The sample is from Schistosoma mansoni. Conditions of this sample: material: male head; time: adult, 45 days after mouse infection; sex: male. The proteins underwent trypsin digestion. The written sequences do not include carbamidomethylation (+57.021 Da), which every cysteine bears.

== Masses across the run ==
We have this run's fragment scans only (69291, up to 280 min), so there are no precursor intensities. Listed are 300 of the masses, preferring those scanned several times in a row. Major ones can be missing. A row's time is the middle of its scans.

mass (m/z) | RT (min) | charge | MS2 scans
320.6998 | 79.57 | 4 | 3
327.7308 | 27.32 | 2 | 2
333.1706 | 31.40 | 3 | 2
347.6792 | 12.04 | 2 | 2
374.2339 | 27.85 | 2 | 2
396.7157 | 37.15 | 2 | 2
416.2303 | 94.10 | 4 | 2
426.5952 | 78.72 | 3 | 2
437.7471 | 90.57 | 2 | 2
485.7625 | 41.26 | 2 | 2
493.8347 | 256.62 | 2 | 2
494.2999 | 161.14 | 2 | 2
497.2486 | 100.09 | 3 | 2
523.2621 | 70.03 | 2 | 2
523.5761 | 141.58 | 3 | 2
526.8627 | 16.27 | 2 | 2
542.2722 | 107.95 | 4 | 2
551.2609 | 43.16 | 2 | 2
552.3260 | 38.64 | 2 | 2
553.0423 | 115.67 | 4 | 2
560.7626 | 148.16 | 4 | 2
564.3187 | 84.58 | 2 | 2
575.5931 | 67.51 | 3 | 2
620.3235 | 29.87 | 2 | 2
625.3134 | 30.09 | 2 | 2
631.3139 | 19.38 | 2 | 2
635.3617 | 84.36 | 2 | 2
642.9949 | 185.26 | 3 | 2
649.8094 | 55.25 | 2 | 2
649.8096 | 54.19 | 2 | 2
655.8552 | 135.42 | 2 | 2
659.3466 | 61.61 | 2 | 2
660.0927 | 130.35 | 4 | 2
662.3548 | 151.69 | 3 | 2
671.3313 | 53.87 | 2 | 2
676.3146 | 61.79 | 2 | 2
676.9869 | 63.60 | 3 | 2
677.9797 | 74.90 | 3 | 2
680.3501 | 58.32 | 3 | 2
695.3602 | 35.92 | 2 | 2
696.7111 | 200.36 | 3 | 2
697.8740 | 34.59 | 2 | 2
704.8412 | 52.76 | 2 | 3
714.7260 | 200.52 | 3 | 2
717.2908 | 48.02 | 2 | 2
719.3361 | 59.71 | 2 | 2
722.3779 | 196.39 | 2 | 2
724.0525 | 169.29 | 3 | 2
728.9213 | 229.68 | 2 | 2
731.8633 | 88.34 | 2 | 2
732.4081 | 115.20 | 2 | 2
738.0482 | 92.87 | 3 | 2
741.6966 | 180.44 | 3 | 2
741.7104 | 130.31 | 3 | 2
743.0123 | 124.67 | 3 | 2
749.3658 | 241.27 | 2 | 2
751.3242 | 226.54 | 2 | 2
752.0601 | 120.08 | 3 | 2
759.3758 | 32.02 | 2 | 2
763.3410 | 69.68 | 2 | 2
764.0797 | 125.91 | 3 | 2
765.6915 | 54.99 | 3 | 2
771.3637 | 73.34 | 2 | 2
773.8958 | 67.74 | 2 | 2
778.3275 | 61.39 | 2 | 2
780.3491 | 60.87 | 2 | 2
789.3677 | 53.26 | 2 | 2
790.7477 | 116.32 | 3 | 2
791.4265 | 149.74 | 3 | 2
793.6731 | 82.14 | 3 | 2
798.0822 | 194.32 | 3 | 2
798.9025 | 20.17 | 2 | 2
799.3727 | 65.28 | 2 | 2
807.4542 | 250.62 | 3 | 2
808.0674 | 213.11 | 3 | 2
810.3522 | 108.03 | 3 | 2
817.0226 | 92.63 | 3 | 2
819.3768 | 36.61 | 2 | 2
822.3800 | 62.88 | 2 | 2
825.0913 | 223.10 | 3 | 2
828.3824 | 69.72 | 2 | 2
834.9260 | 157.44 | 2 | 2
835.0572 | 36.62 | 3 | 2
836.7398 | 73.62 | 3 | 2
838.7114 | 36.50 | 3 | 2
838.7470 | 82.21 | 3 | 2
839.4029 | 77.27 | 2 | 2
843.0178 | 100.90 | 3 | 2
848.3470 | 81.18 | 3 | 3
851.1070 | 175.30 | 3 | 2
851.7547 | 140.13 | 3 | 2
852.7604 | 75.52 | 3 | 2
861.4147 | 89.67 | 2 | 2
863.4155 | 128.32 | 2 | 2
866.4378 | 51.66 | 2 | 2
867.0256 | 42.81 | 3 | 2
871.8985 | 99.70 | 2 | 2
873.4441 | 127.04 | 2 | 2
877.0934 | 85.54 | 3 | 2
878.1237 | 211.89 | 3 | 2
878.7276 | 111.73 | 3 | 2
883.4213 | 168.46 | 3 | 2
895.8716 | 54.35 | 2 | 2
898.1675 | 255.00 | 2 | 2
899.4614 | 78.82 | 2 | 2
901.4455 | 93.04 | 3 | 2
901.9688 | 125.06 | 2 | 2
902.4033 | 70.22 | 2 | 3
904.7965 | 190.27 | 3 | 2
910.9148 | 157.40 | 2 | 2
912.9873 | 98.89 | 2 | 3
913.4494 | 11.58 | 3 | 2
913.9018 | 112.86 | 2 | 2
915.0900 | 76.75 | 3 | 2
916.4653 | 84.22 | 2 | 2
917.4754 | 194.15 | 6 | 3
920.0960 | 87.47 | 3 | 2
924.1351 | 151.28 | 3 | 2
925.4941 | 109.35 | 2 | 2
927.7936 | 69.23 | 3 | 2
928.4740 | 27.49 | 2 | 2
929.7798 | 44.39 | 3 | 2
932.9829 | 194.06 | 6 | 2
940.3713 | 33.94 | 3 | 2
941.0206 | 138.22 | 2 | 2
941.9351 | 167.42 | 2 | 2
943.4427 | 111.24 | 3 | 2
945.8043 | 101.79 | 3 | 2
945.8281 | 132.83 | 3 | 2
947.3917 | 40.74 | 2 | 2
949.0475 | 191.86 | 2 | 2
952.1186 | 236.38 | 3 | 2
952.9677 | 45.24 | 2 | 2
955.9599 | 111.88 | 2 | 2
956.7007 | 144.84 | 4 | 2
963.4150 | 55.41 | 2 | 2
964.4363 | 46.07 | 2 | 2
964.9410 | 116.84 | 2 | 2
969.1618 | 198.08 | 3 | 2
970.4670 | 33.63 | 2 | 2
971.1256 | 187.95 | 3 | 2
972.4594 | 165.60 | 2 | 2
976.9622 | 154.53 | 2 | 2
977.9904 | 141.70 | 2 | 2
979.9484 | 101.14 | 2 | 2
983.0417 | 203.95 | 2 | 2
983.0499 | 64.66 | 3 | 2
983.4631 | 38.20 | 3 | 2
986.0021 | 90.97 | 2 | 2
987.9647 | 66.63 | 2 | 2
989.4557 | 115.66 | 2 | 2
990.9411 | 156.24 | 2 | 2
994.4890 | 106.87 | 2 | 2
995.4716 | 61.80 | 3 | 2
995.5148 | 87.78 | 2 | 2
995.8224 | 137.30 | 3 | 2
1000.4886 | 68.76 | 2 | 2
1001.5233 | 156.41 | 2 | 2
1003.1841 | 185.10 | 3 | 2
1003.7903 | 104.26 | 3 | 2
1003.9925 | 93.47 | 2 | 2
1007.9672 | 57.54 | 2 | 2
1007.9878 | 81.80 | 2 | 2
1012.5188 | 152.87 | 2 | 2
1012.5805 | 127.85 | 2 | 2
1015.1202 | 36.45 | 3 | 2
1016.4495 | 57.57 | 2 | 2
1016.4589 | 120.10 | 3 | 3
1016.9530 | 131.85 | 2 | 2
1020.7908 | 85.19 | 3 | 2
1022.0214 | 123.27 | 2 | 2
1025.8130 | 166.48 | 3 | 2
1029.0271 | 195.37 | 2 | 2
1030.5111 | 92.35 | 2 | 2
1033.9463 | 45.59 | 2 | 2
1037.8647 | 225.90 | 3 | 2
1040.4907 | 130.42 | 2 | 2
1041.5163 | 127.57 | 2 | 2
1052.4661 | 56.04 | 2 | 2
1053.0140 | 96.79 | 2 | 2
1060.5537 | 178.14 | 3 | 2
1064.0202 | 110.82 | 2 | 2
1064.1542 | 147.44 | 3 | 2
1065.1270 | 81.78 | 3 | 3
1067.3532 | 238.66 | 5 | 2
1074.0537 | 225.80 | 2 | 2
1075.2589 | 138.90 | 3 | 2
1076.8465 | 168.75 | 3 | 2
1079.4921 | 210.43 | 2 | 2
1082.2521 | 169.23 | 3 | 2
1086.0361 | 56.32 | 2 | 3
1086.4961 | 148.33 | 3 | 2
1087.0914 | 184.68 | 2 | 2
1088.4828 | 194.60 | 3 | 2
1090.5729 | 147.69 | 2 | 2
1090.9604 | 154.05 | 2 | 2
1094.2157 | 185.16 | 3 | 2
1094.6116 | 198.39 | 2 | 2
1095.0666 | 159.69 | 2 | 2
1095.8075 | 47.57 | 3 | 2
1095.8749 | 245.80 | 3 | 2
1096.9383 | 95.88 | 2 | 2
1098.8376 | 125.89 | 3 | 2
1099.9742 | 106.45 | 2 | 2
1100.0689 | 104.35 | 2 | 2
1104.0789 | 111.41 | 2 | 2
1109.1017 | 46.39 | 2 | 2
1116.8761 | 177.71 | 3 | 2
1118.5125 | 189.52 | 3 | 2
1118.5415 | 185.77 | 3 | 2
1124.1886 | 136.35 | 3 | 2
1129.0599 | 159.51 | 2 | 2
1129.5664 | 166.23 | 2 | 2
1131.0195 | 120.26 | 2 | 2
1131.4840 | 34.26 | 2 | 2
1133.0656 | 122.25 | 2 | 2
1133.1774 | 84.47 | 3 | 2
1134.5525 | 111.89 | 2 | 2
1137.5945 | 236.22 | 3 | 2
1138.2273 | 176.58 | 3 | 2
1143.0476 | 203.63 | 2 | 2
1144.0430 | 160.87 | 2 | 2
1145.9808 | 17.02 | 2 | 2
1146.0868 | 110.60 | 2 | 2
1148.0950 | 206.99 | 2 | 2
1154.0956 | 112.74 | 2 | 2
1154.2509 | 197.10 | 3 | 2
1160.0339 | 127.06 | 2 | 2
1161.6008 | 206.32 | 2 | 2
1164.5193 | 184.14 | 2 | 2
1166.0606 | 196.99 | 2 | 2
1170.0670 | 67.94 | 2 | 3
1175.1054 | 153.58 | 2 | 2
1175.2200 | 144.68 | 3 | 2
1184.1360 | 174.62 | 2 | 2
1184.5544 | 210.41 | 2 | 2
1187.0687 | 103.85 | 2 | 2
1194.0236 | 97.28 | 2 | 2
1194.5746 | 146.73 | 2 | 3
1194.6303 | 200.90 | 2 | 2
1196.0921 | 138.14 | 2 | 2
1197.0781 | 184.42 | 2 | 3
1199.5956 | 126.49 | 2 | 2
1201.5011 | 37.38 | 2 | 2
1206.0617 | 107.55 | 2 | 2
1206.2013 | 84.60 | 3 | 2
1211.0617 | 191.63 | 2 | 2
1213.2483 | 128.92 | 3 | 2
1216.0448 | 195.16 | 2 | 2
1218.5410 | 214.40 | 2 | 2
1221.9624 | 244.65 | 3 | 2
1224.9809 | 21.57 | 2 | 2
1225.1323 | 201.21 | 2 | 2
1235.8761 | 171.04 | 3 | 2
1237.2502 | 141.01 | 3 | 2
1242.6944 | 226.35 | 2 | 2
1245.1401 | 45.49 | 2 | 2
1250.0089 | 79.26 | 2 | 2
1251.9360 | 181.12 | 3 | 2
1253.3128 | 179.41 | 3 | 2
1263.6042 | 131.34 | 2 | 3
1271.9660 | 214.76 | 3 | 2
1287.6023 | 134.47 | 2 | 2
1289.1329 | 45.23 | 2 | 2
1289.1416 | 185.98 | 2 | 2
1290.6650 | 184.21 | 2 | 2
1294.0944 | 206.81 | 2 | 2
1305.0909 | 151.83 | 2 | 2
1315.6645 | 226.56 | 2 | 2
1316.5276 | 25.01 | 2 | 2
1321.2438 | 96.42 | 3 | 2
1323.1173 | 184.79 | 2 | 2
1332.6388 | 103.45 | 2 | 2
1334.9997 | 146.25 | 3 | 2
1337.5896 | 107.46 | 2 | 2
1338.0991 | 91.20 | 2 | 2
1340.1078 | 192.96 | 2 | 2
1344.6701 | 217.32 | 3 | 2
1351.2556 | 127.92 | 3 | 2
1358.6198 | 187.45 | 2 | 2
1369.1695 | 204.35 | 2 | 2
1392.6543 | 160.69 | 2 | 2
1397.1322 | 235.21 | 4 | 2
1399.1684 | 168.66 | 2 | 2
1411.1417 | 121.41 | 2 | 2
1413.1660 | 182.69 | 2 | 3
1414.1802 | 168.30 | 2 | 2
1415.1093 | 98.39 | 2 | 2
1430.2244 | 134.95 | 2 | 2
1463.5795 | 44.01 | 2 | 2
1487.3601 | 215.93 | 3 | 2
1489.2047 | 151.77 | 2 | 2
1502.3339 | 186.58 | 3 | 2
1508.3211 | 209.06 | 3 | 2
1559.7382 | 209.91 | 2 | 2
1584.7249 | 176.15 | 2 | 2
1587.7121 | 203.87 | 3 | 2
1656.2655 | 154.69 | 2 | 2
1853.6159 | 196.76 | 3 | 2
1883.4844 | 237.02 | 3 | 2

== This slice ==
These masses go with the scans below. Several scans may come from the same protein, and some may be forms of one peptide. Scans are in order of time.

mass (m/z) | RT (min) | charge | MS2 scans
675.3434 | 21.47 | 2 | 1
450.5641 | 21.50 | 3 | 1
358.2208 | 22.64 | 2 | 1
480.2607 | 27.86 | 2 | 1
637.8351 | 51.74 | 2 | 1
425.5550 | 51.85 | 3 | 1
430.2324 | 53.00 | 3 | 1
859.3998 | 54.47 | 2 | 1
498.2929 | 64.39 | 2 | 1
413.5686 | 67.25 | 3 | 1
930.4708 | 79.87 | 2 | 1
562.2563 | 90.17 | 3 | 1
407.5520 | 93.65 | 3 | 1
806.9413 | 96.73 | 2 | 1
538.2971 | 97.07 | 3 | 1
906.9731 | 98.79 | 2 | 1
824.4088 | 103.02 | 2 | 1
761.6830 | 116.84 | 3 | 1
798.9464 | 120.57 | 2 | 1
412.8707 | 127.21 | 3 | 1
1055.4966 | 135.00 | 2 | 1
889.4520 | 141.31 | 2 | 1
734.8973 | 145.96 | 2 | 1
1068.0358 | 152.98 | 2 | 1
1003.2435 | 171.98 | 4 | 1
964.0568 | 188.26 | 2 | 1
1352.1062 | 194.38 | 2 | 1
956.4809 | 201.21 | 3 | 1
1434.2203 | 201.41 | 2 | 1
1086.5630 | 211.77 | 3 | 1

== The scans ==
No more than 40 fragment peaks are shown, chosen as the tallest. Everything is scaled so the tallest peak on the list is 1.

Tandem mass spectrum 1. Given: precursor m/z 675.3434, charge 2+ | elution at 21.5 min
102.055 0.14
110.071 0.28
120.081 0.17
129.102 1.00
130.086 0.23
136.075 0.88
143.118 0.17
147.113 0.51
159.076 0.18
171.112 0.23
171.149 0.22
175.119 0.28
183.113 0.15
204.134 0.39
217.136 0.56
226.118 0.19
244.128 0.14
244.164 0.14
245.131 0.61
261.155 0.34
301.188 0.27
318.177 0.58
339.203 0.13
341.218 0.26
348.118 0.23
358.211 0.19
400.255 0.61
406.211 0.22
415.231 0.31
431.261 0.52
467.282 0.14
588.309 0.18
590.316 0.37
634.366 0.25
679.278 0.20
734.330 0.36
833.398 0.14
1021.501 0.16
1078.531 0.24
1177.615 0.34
Fragment matches:
y1 +K 147.113
y2 +G 204.134
y4 +PV 400.255
y6 +PH 634.366
y10 1021.501
y11 +G 1078.531
b2 +TG 159.076
y1-H2O 129.102
y1-NH3 130.086
a3 244.164
imm. H 110.071
ID: TGIGSADNPHPVGK
Estimated confidence: 99%
Source protein: SPRY domain containing protein (A0A3Q0KUE6)

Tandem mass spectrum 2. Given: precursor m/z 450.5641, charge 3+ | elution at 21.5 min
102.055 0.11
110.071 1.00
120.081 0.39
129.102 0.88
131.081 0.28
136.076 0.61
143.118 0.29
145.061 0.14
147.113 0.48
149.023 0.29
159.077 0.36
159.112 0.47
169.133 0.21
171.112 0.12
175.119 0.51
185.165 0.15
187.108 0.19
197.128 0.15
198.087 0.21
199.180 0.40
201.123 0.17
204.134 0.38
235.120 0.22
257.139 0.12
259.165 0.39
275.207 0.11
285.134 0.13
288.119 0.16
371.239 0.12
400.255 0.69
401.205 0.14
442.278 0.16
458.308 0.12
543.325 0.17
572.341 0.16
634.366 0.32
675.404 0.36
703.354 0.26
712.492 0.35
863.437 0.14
Same neutral mass as scan 1, at another charge and at about the same time. Shared peaks include that scan's b2, y1, y2, y4 and y6.
Fragment matches:
y1 +K 147.113
y2 +G 204.134
y4 +PV 400.255
y6 +PH 634.366
y8 +DN 863.437
b2 +TG 159.077
y1-H2O 129.102
y2-NH3 187.108
a2 131.081
imm. H 110.071
ID: TGIGSADNPHPVGK
Estimated confidence: 90%
Source protein: SPRY domain containing protein (A0A3Q0KUE6)

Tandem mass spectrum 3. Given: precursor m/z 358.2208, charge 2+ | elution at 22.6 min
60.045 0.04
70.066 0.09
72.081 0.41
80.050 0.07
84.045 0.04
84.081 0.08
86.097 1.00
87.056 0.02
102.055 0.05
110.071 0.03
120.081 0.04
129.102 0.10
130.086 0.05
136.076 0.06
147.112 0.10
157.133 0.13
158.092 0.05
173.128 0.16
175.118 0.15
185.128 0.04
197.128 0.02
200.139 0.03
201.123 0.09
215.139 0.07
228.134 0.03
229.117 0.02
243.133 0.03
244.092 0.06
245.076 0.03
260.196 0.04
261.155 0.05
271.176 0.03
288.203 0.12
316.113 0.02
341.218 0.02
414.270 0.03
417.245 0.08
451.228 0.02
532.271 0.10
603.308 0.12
Fragment matches:
y1 +K 147.112
y2 +I 260.196
y4 +PG 414.270
b2 +SI 201.123
y1-H2O 129.102
y1-NH3 130.086
a1 60.045
a2 173.128
internal IT-H2O 197.128
internal IT 215.139
imm. P 70.066
imm. K-NH3 84.081
imm. L/I 86.097
ID: SITPGIK
Estimated confidence: 45%
Source protein: Calcium binding atopy-related autoantigen (G4VPR2), if the peptide is right

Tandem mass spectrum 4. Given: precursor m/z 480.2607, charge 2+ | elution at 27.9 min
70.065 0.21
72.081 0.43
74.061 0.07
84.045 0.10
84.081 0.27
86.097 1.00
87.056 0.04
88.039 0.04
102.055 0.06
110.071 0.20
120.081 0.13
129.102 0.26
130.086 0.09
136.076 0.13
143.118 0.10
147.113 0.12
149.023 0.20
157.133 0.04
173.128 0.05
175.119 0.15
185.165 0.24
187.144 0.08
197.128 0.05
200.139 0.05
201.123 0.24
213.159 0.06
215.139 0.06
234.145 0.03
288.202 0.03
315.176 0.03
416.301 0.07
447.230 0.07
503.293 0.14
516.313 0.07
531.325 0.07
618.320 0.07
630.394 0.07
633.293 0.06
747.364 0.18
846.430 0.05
Fragment matches:
y1 +R 175.119
y5 503.293
y6 +D 618.320
y7 +E 747.364
y8 +V 846.430
b2 +IV 213.159
a2 185.165
imm. V 72.081
imm. E-H2O 84.045
imm. L/I 86.097
imm. D 88.039
imm. E 102.055
ID: IVEDSGLAR
Estimated confidence: 99%
Source protein: SPRY domain containing protein (A0A3Q0KUE6)

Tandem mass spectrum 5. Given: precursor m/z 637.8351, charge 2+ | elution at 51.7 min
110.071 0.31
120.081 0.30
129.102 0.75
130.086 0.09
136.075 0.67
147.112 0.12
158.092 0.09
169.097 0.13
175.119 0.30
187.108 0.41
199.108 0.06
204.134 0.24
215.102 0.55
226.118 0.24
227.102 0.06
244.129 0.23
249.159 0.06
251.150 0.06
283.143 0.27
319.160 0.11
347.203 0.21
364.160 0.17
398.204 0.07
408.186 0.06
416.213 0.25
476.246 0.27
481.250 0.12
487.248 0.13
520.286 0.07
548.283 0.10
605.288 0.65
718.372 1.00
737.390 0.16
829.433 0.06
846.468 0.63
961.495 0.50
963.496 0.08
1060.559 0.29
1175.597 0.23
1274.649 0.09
Fragment matches:
y1 +R 175.119
y3 +TA 347.203
y4 +E 476.246
y5 +E 605.288
y6 +L 718.372
y7 +K 846.468
y8 +D 961.495
y8^2+ 481.250
y9 +V 1060.559
y10 +D 1175.597
b2 +VD 215.102
y1-NH3 158.092
y7-NH3 829.433
a2 187.108
precursor 1274.649
internal DK 244.129
ID: VDVDKLEETAR
Estimated confidence: 99%
Source protein: Thioredoxin (Q8T9N5)

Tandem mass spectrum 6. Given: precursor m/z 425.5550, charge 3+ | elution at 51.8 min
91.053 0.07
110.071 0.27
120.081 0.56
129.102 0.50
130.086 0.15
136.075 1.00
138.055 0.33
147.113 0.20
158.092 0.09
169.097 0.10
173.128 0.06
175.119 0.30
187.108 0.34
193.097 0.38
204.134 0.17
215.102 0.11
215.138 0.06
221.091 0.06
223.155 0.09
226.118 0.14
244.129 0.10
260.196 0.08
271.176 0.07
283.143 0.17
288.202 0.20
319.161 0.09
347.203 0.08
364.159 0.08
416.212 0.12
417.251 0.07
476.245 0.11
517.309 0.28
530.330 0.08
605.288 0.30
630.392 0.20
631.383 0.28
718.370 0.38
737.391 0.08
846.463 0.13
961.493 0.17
The same neutral mass as scan 5, at another charge and at about the same time. Shared peaks include scan 5's b2, y1, y3, y4, y5, y6, y7 and y8.
Fragment matches:
y1 +R 175.119
y3 +TA 347.203
y4 +E 476.245
y5 +E 605.288
y6 +L 718.370
y7 +K 846.463
y8 +D 961.493
b2 +VD 215.102
y1-NH3 158.092
a2 187.108
ID: VDVDKLEETAR
Estimated confidence: 90%
Source protein: Thioredoxin (Q8T9N5)

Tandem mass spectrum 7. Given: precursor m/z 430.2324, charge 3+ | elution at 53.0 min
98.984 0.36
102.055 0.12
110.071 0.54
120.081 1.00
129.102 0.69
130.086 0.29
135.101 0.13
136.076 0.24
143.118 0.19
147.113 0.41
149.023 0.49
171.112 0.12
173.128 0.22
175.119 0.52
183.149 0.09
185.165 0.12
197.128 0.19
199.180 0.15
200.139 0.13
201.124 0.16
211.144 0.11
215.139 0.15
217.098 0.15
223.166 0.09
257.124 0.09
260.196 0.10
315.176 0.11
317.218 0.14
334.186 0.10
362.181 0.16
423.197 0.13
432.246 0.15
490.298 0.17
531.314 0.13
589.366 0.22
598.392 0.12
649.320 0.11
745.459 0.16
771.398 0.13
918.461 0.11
Fragment matches:
y1 +R 175.119
y6 771.398
y7 +F 918.461
imm. E 102.055
imm. F 120.081
ID: KIEFPMPDRR
Estimated confidence: 90%
Source protein: 26S proteasome regulatory subunit 6B (G4V9B5)

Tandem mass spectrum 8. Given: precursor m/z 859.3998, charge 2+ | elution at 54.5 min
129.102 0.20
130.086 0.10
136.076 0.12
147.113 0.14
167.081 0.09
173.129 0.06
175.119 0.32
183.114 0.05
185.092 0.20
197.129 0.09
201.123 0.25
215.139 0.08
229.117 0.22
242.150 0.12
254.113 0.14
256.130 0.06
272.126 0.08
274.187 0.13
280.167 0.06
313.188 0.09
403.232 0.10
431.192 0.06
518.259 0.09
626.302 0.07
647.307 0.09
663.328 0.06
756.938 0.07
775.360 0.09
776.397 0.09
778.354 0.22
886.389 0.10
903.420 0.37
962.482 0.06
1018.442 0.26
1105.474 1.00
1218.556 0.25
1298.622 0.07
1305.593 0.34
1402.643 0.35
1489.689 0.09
Fragment matches:
y1 +R 175.119
y2 +V 274.187
y3 +E 403.232
y4 +D 518.259
y5 +E 647.307
y6 +Q 775.360
y7 +Q 903.420
y8 +D 1018.442
y9 +S 1105.474
y10 +I 1218.556
y11 +S 1305.593
y12 +P 1402.643
y13 +S 1489.689
b2 +VE 229.117
y7-NH3 886.389
a2 201.123
internal SP-H2O 167.081
internal SP 185.092
internal SPS-H2O 254.113
internal SPS 272.126
ID: VESPSISDQQEDEVR
Estimated confidence: 99%
Source protein: SPRY domain containing protein (A0A3Q0KUE6)

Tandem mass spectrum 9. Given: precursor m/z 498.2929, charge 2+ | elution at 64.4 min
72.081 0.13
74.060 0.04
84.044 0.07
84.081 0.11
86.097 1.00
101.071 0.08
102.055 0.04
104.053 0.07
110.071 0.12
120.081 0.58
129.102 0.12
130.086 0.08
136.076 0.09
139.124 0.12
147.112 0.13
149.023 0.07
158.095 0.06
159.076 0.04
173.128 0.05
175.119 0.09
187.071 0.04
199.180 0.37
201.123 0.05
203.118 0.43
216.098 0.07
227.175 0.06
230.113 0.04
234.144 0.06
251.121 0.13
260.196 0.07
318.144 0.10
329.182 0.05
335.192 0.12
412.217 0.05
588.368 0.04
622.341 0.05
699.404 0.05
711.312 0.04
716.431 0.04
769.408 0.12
Fragment matches:
y1 +K 147.112
y2 +S 234.144
y3 +T 335.192
y6 +STV 622.341
y7 +F 769.408
b2 +LI 227.175
y1-H2O 129.102
y1-NH3 130.086
a2 199.180
internal TV-CO 173.128
internal TV 201.123
imm. V 72.081
imm. T 74.060
imm. K-NH3 84.081
imm. L/I 86.097
imm. F 120.081
ID: LIFSTVTSK
Estimated confidence: 99%
Source protein: 26S proteasome regulatory subunit 6B (G4V9B5)

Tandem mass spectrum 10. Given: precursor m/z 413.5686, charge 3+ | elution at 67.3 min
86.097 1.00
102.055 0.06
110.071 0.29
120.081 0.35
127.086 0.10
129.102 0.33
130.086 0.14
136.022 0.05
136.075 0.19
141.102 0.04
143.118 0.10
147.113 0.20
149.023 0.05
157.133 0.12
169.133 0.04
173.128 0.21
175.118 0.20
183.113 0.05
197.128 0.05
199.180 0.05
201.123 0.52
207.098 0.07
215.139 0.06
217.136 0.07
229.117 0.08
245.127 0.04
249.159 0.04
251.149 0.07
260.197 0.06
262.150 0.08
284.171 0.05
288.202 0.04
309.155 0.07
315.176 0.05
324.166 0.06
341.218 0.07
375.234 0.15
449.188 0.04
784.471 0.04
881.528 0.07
Fragment matches:
y1 +K 147.113
y2 +H 284.171
b2 +ML 245.127
y1-H2O 129.102
y1-NH3 130.086
a2 217.136
internal QIV 341.218
imm. L/I 86.097
imm. E 102.055
imm. H 110.071
ID: MLQQIVELHK
Estimated confidence: 90%
Source protein: SPRY domain containing protein (A0A3Q0KUE6)

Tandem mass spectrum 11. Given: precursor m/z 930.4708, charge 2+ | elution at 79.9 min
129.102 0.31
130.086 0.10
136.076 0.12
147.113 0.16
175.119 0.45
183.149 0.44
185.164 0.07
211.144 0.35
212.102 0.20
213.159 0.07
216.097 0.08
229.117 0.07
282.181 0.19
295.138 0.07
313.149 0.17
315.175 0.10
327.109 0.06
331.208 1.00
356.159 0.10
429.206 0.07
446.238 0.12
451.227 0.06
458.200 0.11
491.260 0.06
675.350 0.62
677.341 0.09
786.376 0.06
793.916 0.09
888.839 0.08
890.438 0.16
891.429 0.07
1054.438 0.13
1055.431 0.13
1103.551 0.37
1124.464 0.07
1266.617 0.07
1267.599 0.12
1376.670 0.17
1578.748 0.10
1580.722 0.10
Fragment matches:
y1 +K 147.113
y4 +CLA 491.260
y6 +PS 675.350
y8 +SQ 890.438
y11 +GGV 1103.551
y12 +Y 1266.617
y15 +PNT 1578.748
b2 +PI 211.144
b3 +A 282.181
y1-H2O 129.102
y1-NH3 130.086
y7-NH3 786.376
a2 183.149
internal PN 212.102
internal NT 216.097
internal PNT-H2O 295.138
internal PNT 313.149
imm. Y 136.076
ID: PIAPNTYGGVSQPSCLAK
Estimated confidence: 90%
Source protein: Reactive oxygen species modulator 1 (G4VML9)

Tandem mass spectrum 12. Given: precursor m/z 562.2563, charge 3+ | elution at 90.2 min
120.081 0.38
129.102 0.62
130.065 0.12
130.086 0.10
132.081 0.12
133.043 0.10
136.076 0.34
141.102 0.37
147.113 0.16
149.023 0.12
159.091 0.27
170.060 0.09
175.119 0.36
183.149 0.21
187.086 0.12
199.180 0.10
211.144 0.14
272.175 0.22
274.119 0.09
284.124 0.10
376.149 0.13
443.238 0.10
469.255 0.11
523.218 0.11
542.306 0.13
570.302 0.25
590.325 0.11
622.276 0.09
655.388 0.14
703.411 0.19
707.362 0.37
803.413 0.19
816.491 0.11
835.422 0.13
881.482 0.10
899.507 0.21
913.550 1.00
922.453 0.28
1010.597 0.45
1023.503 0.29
Fragment matches:
y1 +R 175.119
y3 +FF 469.255
y4 +T 570.302
y5 +H 707.362
y6 +Q 835.422
y7 +S 922.453
y8 +T 1023.503
a2 272.175
imm. F 120.081
imm. C(cam) 133.043
imm. W 159.091
ID: LWDSCTSQHTFFR
Estimated confidence: 98%
Source protein: SPRY domain containing protein (A0A3Q0KUE6)

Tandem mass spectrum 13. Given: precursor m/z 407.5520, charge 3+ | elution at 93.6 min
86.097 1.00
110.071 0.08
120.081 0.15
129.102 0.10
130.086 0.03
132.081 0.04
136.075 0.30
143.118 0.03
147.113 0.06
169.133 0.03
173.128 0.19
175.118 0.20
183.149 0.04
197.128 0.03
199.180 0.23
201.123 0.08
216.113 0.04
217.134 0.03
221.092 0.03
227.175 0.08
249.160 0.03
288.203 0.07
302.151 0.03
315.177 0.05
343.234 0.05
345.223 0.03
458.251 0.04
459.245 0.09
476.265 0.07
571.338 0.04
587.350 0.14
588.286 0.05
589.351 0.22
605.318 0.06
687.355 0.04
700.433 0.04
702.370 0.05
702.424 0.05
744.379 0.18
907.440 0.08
Fragment matches:
y1 +R 175.118
y3 +FH 459.245
y4 +E 588.286
y5 +V 687.355
y6 +G 744.379
y7 +Y 907.440
b2 +LS 201.123
a2 173.128
internal YG 221.092
imm. L/I 86.097
imm. H 110.071
imm. F 120.081
imm. Y 136.075
ID: LSLYGVEFHR
Estimated confidence: 99%
Source protein: SPRY domain containing protein (A0A3Q0KUE6)

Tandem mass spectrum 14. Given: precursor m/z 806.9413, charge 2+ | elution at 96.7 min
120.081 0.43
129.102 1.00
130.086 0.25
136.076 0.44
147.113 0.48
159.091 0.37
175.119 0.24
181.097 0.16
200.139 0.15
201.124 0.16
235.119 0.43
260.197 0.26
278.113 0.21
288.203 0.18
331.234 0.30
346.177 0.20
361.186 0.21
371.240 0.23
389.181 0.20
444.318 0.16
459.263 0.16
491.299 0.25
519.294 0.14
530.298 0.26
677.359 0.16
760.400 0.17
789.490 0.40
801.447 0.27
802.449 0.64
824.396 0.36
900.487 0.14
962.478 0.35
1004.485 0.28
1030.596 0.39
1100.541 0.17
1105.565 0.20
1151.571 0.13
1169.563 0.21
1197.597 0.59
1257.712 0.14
Fragment matches:
y1 +K 147.113
y2 +I 260.197
y3 +A 331.234
y4 +I 444.318
y7 +PTF 789.490
b4 519.294
b6 +SA 677.359
b7 +M(ox) 824.396
b10 +PTF 1169.563
y1-H2O 129.102
y1-NH3 130.086
y10-CH4SO 1030.596
y12-CH4SO 1257.712
b3-NH3 389.181
b7-CH4SO 760.400
b9-H2O 1004.485
b10-CH4SO 1105.565
a4 491.299
internal PTF 346.177
internal PTFI 459.263
internal PTFIA 530.298
imm. F 120.081
imm. Y 136.076
ID: KYNISAM(ox)PTFIAIK
Estimated confidence: 99%
Source protein: Thioredoxin (Q8T9N5)

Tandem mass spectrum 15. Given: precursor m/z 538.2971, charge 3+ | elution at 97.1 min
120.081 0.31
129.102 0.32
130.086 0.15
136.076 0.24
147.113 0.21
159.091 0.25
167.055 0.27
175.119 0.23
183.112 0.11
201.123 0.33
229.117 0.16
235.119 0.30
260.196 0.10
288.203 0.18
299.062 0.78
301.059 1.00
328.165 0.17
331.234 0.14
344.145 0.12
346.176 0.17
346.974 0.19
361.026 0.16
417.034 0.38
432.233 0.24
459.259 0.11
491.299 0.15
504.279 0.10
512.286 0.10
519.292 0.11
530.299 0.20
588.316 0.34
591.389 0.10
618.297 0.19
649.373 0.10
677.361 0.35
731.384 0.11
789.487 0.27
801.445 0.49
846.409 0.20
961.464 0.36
Same neutral mass as scan 14, at another charge and at about the same time. Shared peaks include scan 14's b4, b6, y1, y2, y3 and y7.
Fragment matches:
y1 +K 147.113
y2 +I 260.196
y3 +A 331.234
y5 +FI 591.389
y7 +PT 789.487
y9^2+ +AM(ox) 504.279
b4 519.292
b6 +SA 677.361
y1-H2O 129.102
y1-NH3 130.086
b5-H2O 588.316
a4 491.299
internal PTF-H2O 328.165
internal PTF 346.176
internal PTFI 459.259
internal PTFIA 530.299
imm. F 120.081
imm. Y 136.076
ID: KYNISAM(ox)PTFIAIK
Estimated confidence: 99%
Source protein: Thioredoxin (Q8T9N5)

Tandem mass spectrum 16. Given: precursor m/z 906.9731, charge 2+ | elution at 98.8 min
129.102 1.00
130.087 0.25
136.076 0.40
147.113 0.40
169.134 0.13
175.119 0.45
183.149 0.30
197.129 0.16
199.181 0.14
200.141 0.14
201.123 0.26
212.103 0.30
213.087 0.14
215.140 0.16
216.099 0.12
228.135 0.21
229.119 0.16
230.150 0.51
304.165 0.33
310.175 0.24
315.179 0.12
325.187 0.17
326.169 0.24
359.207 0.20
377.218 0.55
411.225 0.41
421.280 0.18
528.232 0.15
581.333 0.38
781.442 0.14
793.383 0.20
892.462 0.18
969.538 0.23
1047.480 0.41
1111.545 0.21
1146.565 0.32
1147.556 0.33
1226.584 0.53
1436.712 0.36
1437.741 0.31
Fragment matches:
y1 +K 147.113
y2 +Y 310.175
y3 +T 411.225
y5 +GI 581.333
y7 +SI 781.442
y10 +SDQ 1111.545
y11 +D 1226.584
y13 +PI 1436.712
b2 +TK 230.150
b3 +F 377.218
y1-H2O 129.102
y1-NH3 130.087
y8-NH3 892.462
b3-H2O 359.207
internal IT-H2O 197.129
internal SI 201.123
internal IT 215.140
internal QS 216.099
internal ID 229.119
internal PID 326.169
internal PIDSD 528.232
imm. Y 136.076
ID: TKFPIDSDQSIGITYK
Estimated confidence: 99%
Source protein: Calcium binding atopy-related autoantigen (G4VPR2)

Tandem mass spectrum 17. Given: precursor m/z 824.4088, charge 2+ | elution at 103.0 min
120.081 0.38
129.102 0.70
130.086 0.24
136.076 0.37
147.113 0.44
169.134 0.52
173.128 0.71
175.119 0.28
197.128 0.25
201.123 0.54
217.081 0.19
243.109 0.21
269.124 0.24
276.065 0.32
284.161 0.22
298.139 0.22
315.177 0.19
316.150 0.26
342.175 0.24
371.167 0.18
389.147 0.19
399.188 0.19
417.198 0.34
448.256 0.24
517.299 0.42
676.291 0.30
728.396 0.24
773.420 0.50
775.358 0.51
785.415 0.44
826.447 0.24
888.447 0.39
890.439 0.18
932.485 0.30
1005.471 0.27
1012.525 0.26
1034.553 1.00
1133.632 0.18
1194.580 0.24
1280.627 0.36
Fragment matches:
y1 +K 147.113
y5 517.299
y7 +PN 728.396
y8 +G 785.415
y9 +F 932.485
y12 +SFN 1280.627
b3 +GNP 269.124
y1-H2O 129.102
y1-NH3 130.086
internal PVS 284.161
imm. F 120.081
ID: GNPVSFNFGPNPSSVK
Estimated confidence: 90%
Source protein: RanBD1 domain-containing protein (A0A5K4F9W5)

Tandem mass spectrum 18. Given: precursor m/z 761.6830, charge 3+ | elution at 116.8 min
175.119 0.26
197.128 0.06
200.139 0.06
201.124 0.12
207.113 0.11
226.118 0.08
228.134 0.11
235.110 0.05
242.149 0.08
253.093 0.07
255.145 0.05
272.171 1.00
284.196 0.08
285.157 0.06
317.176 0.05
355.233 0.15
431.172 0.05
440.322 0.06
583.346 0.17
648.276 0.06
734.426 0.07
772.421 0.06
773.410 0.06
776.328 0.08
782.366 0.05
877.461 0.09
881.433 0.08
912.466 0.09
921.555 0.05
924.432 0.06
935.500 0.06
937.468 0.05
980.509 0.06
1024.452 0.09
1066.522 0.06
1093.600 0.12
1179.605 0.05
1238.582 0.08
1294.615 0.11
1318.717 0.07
Fragment matches:
y1 +R 175.119
y2 +P 272.171
y5 +CTD 648.276
y6 +Q 776.328
y8 +TF 1024.452
y10 +TL 1238.582
b2 +FS 235.110
y2-NH3 255.145
a2 207.113
internal SI 201.124
internal HD 253.093
ID: FSGSDSIHDVTLTFQCTDPR
Estimated confidence: 90%
Source protein: SPRY domain containing protein (A0A3Q0KUE6)

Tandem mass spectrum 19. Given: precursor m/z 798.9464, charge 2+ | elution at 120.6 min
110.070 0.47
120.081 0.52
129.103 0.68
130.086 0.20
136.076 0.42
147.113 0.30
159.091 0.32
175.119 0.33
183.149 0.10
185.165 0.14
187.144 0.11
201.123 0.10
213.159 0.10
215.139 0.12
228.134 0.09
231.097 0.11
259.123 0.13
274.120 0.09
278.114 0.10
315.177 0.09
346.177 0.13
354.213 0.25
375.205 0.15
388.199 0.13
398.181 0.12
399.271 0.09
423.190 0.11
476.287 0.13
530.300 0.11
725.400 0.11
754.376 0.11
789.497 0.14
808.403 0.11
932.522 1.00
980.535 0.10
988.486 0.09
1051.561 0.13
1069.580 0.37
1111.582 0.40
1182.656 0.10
Compared with scan 14, this peptide measures about 15.99 Da lighter. The peaks in common include that scan's y1 and y7. Shifted by that mass: that scan's b7 to 808.403.
Fragment matches:
y1 +K 147.113
y7 789.497
b7 808.403
y1-H2O 129.103
y1-NH3 130.086
b3-H2O 388.199
b9-H2O 988.486
internal PTF 346.177
internal PTFIA 530.300
imm. F 120.081
imm. Y 136.076
ID: KYNISAMPTFIAIK
Estimated confidence: 60%
Source protein: Thioredoxin (Q8T9N5), if the peptide is right

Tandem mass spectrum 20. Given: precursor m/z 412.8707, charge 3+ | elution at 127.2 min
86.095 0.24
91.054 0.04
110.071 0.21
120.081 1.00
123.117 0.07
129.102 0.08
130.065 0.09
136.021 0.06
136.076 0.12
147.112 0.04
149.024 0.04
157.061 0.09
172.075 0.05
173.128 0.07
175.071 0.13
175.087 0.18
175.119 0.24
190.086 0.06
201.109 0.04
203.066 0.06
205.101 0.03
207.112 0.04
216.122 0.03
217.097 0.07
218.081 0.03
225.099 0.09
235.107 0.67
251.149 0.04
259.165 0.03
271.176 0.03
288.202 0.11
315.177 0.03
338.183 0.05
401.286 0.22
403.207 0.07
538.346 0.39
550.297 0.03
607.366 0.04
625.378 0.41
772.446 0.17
Fragment matches:
y1 +R 175.119
y2 +L 288.202
y3 +L 401.286
y4 +H 538.346
y5 +S 625.378
y6 +F 772.446
y2-NH3 271.176
y5-H2O 607.366
a2 235.107
internal SD-CO 175.071
internal SD 203.066
internal SH 225.099
internal HL 251.149
internal SHL 338.183
imm. L/I 86.095
imm. H 110.071
imm. F 120.081
ID: DFSDFSHLLR
Estimated confidence: 99%
Source protein: Calcium binding atopy-related autoantigen (G4VPR2)

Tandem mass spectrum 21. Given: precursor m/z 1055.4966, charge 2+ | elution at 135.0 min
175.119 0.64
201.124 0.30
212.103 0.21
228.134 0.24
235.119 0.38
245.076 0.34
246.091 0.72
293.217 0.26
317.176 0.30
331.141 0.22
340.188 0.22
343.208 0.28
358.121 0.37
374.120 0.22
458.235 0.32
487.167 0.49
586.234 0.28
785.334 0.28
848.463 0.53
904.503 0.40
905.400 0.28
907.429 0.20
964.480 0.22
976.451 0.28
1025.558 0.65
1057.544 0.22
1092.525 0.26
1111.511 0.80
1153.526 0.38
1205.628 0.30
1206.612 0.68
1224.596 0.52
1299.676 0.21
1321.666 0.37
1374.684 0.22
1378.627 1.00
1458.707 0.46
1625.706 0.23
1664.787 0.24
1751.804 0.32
Fragment matches:
y7 848.463
y9 +ED 1092.525
y10 +L 1205.628
b2 +MN 246.091
ID: MNLSDDIDLEDYVARPDK at M+1
Estimated confidence: 60%
Source protein: 26S proteasome regulatory subunit 6B (G4V9B5), if the peptide is right

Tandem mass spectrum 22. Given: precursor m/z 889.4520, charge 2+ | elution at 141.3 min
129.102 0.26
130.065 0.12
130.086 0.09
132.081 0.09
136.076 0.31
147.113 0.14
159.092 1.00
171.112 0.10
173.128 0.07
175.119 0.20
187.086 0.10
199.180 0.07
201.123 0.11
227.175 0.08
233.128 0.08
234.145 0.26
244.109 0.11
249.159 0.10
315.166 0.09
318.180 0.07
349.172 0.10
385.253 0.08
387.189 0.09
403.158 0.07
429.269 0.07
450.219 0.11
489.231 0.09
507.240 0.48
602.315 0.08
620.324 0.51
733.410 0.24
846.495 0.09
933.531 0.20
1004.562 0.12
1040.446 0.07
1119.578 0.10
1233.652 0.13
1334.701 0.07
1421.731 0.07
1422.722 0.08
Fragment matches:
y1 +K 147.113
y2 +S 234.145
y3 +D 349.172
y4 +T 450.219
y5 +G 507.240
y6 +L 620.324
y7 +I 733.410
y8 +L 846.495
y9 +S 933.531
y10 +A 1004.562
y11 +D 1119.578
y14 +STN 1421.731
b2 +LG 171.112
y1-H2O 129.102
y1-NH3 130.086
y5-H2O 489.231
y6-H2O 602.315
internal SL-CO 173.128
internal LI-CO 199.180
internal SL 201.123
internal LI 227.175
internal GW 244.109
internal DASL 387.189
imm. W 159.092
ID: LGWSTNDASLILGTDSK
Estimated confidence: 99%
Source protein: SPRY domain containing protein (A0A3Q0KUE6)

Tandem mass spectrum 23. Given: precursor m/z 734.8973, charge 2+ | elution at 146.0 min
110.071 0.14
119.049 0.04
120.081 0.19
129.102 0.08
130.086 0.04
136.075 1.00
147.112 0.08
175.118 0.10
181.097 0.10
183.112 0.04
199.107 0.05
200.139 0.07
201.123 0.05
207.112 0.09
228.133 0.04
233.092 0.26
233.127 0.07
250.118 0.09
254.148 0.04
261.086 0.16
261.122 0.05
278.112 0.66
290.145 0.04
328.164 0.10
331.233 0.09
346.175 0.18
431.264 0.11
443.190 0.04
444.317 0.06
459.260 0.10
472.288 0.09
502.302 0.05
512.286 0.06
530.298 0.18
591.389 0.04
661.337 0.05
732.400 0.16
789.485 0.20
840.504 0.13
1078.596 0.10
Relative to scan 14, this peptide measures about 144.09 Da lighter. The peaks in common include scan 14's y1, y3, y4 and y7.
Fragment matches:
y1 +K 147.112
y3 +AI 331.233
y4 +I 444.317
y5 +F 591.389
y7 +PT 789.485
y10 +SAM 1078.596
b2 +YN 278.112
y1-H2O 129.102
y1-NH3 130.086
b2-NH3 261.086
a2 250.118
internal PT-H2O 181.097
internal IS-H2O 183.112
internal PT 199.107
internal NI-CO 200.139
internal IS 201.123
internal NI 228.133
internal PTF-H2O 328.164
internal PTF 346.175
internal PTFI 459.260
internal PTFIA 530.298
imm. F 120.081
imm. Y 136.075
ID: YNISAMPTFIAIK
Estimated confidence: 99%
Source protein: Thioredoxin (Q8T9N5)

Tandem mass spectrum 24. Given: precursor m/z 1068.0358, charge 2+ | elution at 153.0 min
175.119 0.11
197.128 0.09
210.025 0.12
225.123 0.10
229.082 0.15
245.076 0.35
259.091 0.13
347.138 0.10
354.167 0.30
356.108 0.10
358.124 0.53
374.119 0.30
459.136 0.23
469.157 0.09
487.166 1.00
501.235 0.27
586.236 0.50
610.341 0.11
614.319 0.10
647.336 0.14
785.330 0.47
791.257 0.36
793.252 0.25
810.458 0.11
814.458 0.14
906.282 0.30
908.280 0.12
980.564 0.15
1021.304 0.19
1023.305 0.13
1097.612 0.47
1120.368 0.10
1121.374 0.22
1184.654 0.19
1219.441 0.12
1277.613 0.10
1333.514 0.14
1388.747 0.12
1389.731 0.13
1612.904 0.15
Fragment matches:
y5 647.336
b2 +(pyro)-QI 225.123
b3 +E 354.167
b4 +F 501.235
b5 +I 614.319
y10-NH3 1277.613
a2 197.128
ID: (pyro)-QIEFIQVQENYIKDEQK
Estimated confidence: 90%
Source protein: 26S proteasome regulatory subunit 6B (G4V9B5)

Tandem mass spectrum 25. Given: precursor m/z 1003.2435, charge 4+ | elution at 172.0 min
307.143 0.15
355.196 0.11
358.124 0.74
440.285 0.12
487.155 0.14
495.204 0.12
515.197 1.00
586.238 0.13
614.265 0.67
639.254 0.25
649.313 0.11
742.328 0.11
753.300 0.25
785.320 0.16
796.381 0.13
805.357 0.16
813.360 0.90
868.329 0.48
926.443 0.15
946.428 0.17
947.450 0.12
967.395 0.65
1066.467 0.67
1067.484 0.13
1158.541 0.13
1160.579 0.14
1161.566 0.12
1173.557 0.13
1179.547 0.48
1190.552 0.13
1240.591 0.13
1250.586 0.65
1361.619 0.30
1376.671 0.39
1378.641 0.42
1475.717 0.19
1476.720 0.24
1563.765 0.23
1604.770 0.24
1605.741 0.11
Fragment matches:
y9 1160.579
y11 +TD 1376.671
y12 +V 1475.717
y13 +E 1604.770
y12 iso1 1476.720
ID: TLPISGLPNDHQNVQYLEDGTIEVTDTLSKEEYYK
Estimated confidence: 60%
Source protein: SPRY domain containing protein (A0A3Q0KUE6), if the peptide is right

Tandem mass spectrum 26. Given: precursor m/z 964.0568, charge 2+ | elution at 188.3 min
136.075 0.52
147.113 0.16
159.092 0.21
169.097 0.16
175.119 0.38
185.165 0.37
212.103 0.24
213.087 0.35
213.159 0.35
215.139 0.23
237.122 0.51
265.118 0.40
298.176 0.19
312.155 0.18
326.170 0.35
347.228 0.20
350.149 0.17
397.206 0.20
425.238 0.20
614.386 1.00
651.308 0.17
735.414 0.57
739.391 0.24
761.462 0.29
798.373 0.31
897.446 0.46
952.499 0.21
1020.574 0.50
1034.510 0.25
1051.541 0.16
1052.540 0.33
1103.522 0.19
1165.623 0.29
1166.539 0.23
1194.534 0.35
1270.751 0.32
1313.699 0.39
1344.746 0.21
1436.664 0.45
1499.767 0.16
Fragment matches:
y1 +K 147.113
y3 +SL 347.228
y6 +PAV 614.386
y7 +F 761.462
b2 +LV 213.159
b4-H2O 425.238
a2 185.165
internal PDI 326.170
internal PDIA 397.206
ID: LVETLTPDIALFPAVSLK
Estimated confidence: 90%
Source protein: SPRY domain containing protein (A0A3Q0KUE6)

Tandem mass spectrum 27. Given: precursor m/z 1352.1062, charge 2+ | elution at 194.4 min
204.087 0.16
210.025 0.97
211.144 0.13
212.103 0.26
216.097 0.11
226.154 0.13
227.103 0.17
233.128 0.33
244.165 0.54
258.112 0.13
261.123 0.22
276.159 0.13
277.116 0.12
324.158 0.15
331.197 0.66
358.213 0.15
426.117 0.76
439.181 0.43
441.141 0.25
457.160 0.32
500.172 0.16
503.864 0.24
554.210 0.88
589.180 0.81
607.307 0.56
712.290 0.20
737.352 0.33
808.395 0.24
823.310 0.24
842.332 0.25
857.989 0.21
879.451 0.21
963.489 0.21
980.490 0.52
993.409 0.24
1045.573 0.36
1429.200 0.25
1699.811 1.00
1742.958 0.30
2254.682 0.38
Fragment matches:
y2 +PK 244.165
y3 +S 331.197
y5 +FE 607.307
y15 1699.811
b2 +YP 261.123
y2-H2O 226.154
a2 233.128
internal PLF 358.213
internal PPED 439.181
internal PPEDD 554.210
ID: YPPEDDWTPLFAASDEYVFESPK
Estimated confidence: 60%
Source protein: SPRY domain containing protein (A0A3Q0KUE6), if the peptide is right

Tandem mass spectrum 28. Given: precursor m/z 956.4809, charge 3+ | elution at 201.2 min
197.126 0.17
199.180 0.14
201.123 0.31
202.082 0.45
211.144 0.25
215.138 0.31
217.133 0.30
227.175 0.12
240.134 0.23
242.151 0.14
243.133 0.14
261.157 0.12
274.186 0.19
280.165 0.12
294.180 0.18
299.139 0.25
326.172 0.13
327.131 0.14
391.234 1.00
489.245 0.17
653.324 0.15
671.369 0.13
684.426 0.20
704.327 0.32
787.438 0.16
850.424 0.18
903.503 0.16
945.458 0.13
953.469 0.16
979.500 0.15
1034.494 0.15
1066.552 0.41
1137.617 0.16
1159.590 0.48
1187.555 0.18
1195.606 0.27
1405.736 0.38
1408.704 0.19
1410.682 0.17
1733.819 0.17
Fragment matches:
y2 +FK 294.180
y3 +P 391.234
y8 953.469
y9 +L 1066.552
y10 +E 1195.606
b2 +SN 202.082
b6 704.327
internal PAA 240.134
internal DLP 326.172
ID: SNEPIYPAASLVDTTLELNYGDLPFK
Estimated confidence: 90%
Source protein: SPRY domain containing protein (A0A3Q0KUE6)

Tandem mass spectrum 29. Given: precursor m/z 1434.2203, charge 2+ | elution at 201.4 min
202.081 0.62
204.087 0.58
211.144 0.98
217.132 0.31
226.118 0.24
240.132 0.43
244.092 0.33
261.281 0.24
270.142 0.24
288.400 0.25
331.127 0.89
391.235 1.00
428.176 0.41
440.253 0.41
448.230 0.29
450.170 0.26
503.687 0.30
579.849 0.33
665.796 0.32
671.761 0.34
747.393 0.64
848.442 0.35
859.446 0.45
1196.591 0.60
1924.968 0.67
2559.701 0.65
Fragment matches:
y3 +PFK 391.235
y17 1924.968
b2 +SN 202.081
b3 +E 331.127
b4 +P 428.176
y13-NH3^2+ 747.393
internal PAA 240.132
ID: SNEPIYPAASLVDTTLELNYGDLPFK
Estimated confidence: 60%
Source protein: SPRY domain containing protein (A0A3Q0KUE6), if the peptide is right

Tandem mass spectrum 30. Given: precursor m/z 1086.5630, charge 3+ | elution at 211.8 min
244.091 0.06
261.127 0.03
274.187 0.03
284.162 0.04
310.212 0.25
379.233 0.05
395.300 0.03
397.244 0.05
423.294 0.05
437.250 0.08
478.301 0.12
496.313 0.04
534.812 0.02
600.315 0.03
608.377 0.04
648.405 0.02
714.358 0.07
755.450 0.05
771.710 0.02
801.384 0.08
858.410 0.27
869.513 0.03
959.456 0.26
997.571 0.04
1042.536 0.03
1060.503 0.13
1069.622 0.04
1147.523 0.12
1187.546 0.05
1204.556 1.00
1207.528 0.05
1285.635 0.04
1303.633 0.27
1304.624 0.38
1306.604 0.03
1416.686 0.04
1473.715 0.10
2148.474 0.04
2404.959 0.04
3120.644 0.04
Fragment matches:
y2 +VR 274.187
y3 +Y 437.250
y4 +Y 600.315
y5 +N 714.358
y6 +S 801.384
y7 +G 858.410
y8 +T 959.456
y9 +T 1060.503
y10 +S 1147.523
y11 +G 1204.556
y12 +V 1303.633
y13 +I 1416.686
y14 +G 1473.715
b3 +SVP 284.162
b4 +L 397.244
b5 +V 496.313
y11-NH3 1187.546
y12-H2O 1285.635
b4-H2O 379.233
b5-H2O 478.301
b7-H2O 648.405
internal DQ 244.091
internal VPL 310.212
internal PLVI 423.294
internal PLVIGQ 608.377
ID: SVPLVIGQFLEAVDQSTGIVGSTTGSNYYVR
Estimated confidence: 99%
Source protein: 26S proteasome regulatory subunit 6B (G4V9B5)

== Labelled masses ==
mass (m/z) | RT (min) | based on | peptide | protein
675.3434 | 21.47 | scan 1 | TGIGSADNPHPVGK | SPRY domain containing protein (A0A3Q0KUE6)
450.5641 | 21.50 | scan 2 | TGIGSADNPHPVGK | SPRY domain containing protein (A0A3Q0KUE6)
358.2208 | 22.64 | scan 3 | SITPGIK (only a guess) | Calcium binding atopy-related autoantigen (G4VPR2), if the peptide is right
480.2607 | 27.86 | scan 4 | IVEDSGLAR | SPRY domain containing protein (A0A3Q0KUE6)
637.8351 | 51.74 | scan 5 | VDVDKLEETAR | Thioredoxin (Q8T9N5)
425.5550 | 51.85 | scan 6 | VDVDKLEETAR | Thioredoxin (Q8T9N5)
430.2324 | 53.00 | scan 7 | KIEFPMPDRR | 26S proteasome regulatory subunit 6B (G4V9B5)
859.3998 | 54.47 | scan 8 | VESPSISDQQEDEVR | SPRY domain containing protein (A0A3Q0KUE6)
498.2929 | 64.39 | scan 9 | LIFSTVTSK | 26S proteasome regulatory subunit 6B (G4V9B5)
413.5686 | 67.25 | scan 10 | MLQQIVELHK | SPRY domain containing protein (A0A3Q0KUE6)
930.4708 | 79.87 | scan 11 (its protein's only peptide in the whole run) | PIAPNTYGGVSQPSCLAK | Reactive oxygen species modulator 1 (G4VML9) (rests on one peptide)
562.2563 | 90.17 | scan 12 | LWDSCTSQHTFFR | SPRY domain containing protein (A0A3Q0KUE6)
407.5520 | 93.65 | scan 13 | LSLYGVEFHR | SPRY domain containing protein (A0A3Q0KUE6)
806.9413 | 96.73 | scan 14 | KYNISAM(ox)PTFIAIK | Thioredoxin (Q8T9N5)
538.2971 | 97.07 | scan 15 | KYNISAM(ox)PTFIAIK | Thioredoxin (Q8T9N5)
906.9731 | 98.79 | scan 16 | TKFPIDSDQSIGITYK | Calcium binding atopy-related autoantigen (G4VPR2)
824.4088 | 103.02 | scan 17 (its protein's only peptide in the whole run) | GNPVSFNFGPNPSSVK | RanBD1 domain-containing protein (A0A5K4F9W5) (rests on one peptide)
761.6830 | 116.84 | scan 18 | FSGSDSIHDVTLTFQCTDPR | SPRY domain containing protein (A0A3Q0KUE6)
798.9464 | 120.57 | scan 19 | KYNISAMPTFIAIK (uncertain) | Thioredoxin (Q8T9N5), if the peptide is right
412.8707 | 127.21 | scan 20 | DFSDFSHLLR | Calcium binding atopy-related autoantigen (G4VPR2)
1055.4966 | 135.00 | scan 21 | MNLSDDIDLEDYVARPDK at M+1 (uncertain) | 26S proteasome regulatory subunit 6B (G4V9B5), if the peptide is right
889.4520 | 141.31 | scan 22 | LGWSTNDASLILGTDSK | SPRY domain containing protein (A0A3Q0KUE6)
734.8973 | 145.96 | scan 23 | YNISAMPTFIAIK | Thioredoxin (Q8T9N5)
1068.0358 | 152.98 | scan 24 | (pyro)-QIEFIQVQENYIKDEQK | 26S proteasome regulatory subunit 6B (G4V9B5)
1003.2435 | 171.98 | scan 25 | TLPISGLPNDHQNVQYLEDGTIEVTDTLSKEEYYK (uncertain) | SPRY domain containing protein (A0A3Q0KUE6), if the peptide is right
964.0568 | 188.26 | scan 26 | LVETLTPDIALFPAVSLK | SPRY domain containing protein (A0A3Q0KUE6)
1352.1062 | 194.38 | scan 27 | YPPEDDWTPLFAASDEYVFESPK (uncertain) | SPRY domain containing protein (A0A3Q0KUE6), if the peptide is right
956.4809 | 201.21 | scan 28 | SNEPIYPAASLVDTTLELNYGDLPFK | SPRY domain containing protein (A0A3Q0KUE6)
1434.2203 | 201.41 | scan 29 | SNEPIYPAASLVDTTLELNYGDLPFK (uncertain) | SPRY domain containing protein (A0A3Q0KUE6), if the peptide is right
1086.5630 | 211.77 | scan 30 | SVPLVIGQFLEAVDQSTGIVGSTTGSNYYVR | 26S proteasome regulatory subunit 6B (G4V9B5)

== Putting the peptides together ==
- Scans 1, 2, 4, 8, 10, 12, 13, 18, 22, 26 and 28: 10 peptides of SPRY domain containing protein (A0A3Q0KUE6). These scans cover residues 255-264, 285-294, 373-392, 397-409, 598-614, 623-636, 691-708, 805-813, 902-927 and 1028-1042 of its 1161 residues. Scans 25, 27 and 29 may belong here too.
- Scans 5, 6, 14, 15 and 23: 3 peptides of Thioredoxin (Q8T9N5). These scans cover residues 58-82 of its 106 residues. Scan 19 may belong here too.
- Scans 7, 9, 24 and 30: 4 peptides of 26S proteasome regulatory subunit 6B (G4V9B5). These scans cover residues 47-63, 81-111, 327-336 and 340-348 of its 415 residues. Scan 21 may belong here too.
- Scans 16 and 20: 2 peptides of Calcium binding atopy-related autoantigen (G4VPR2). These scans cover residues 388-413 of its 520 residues. Scan 3 may belong here too.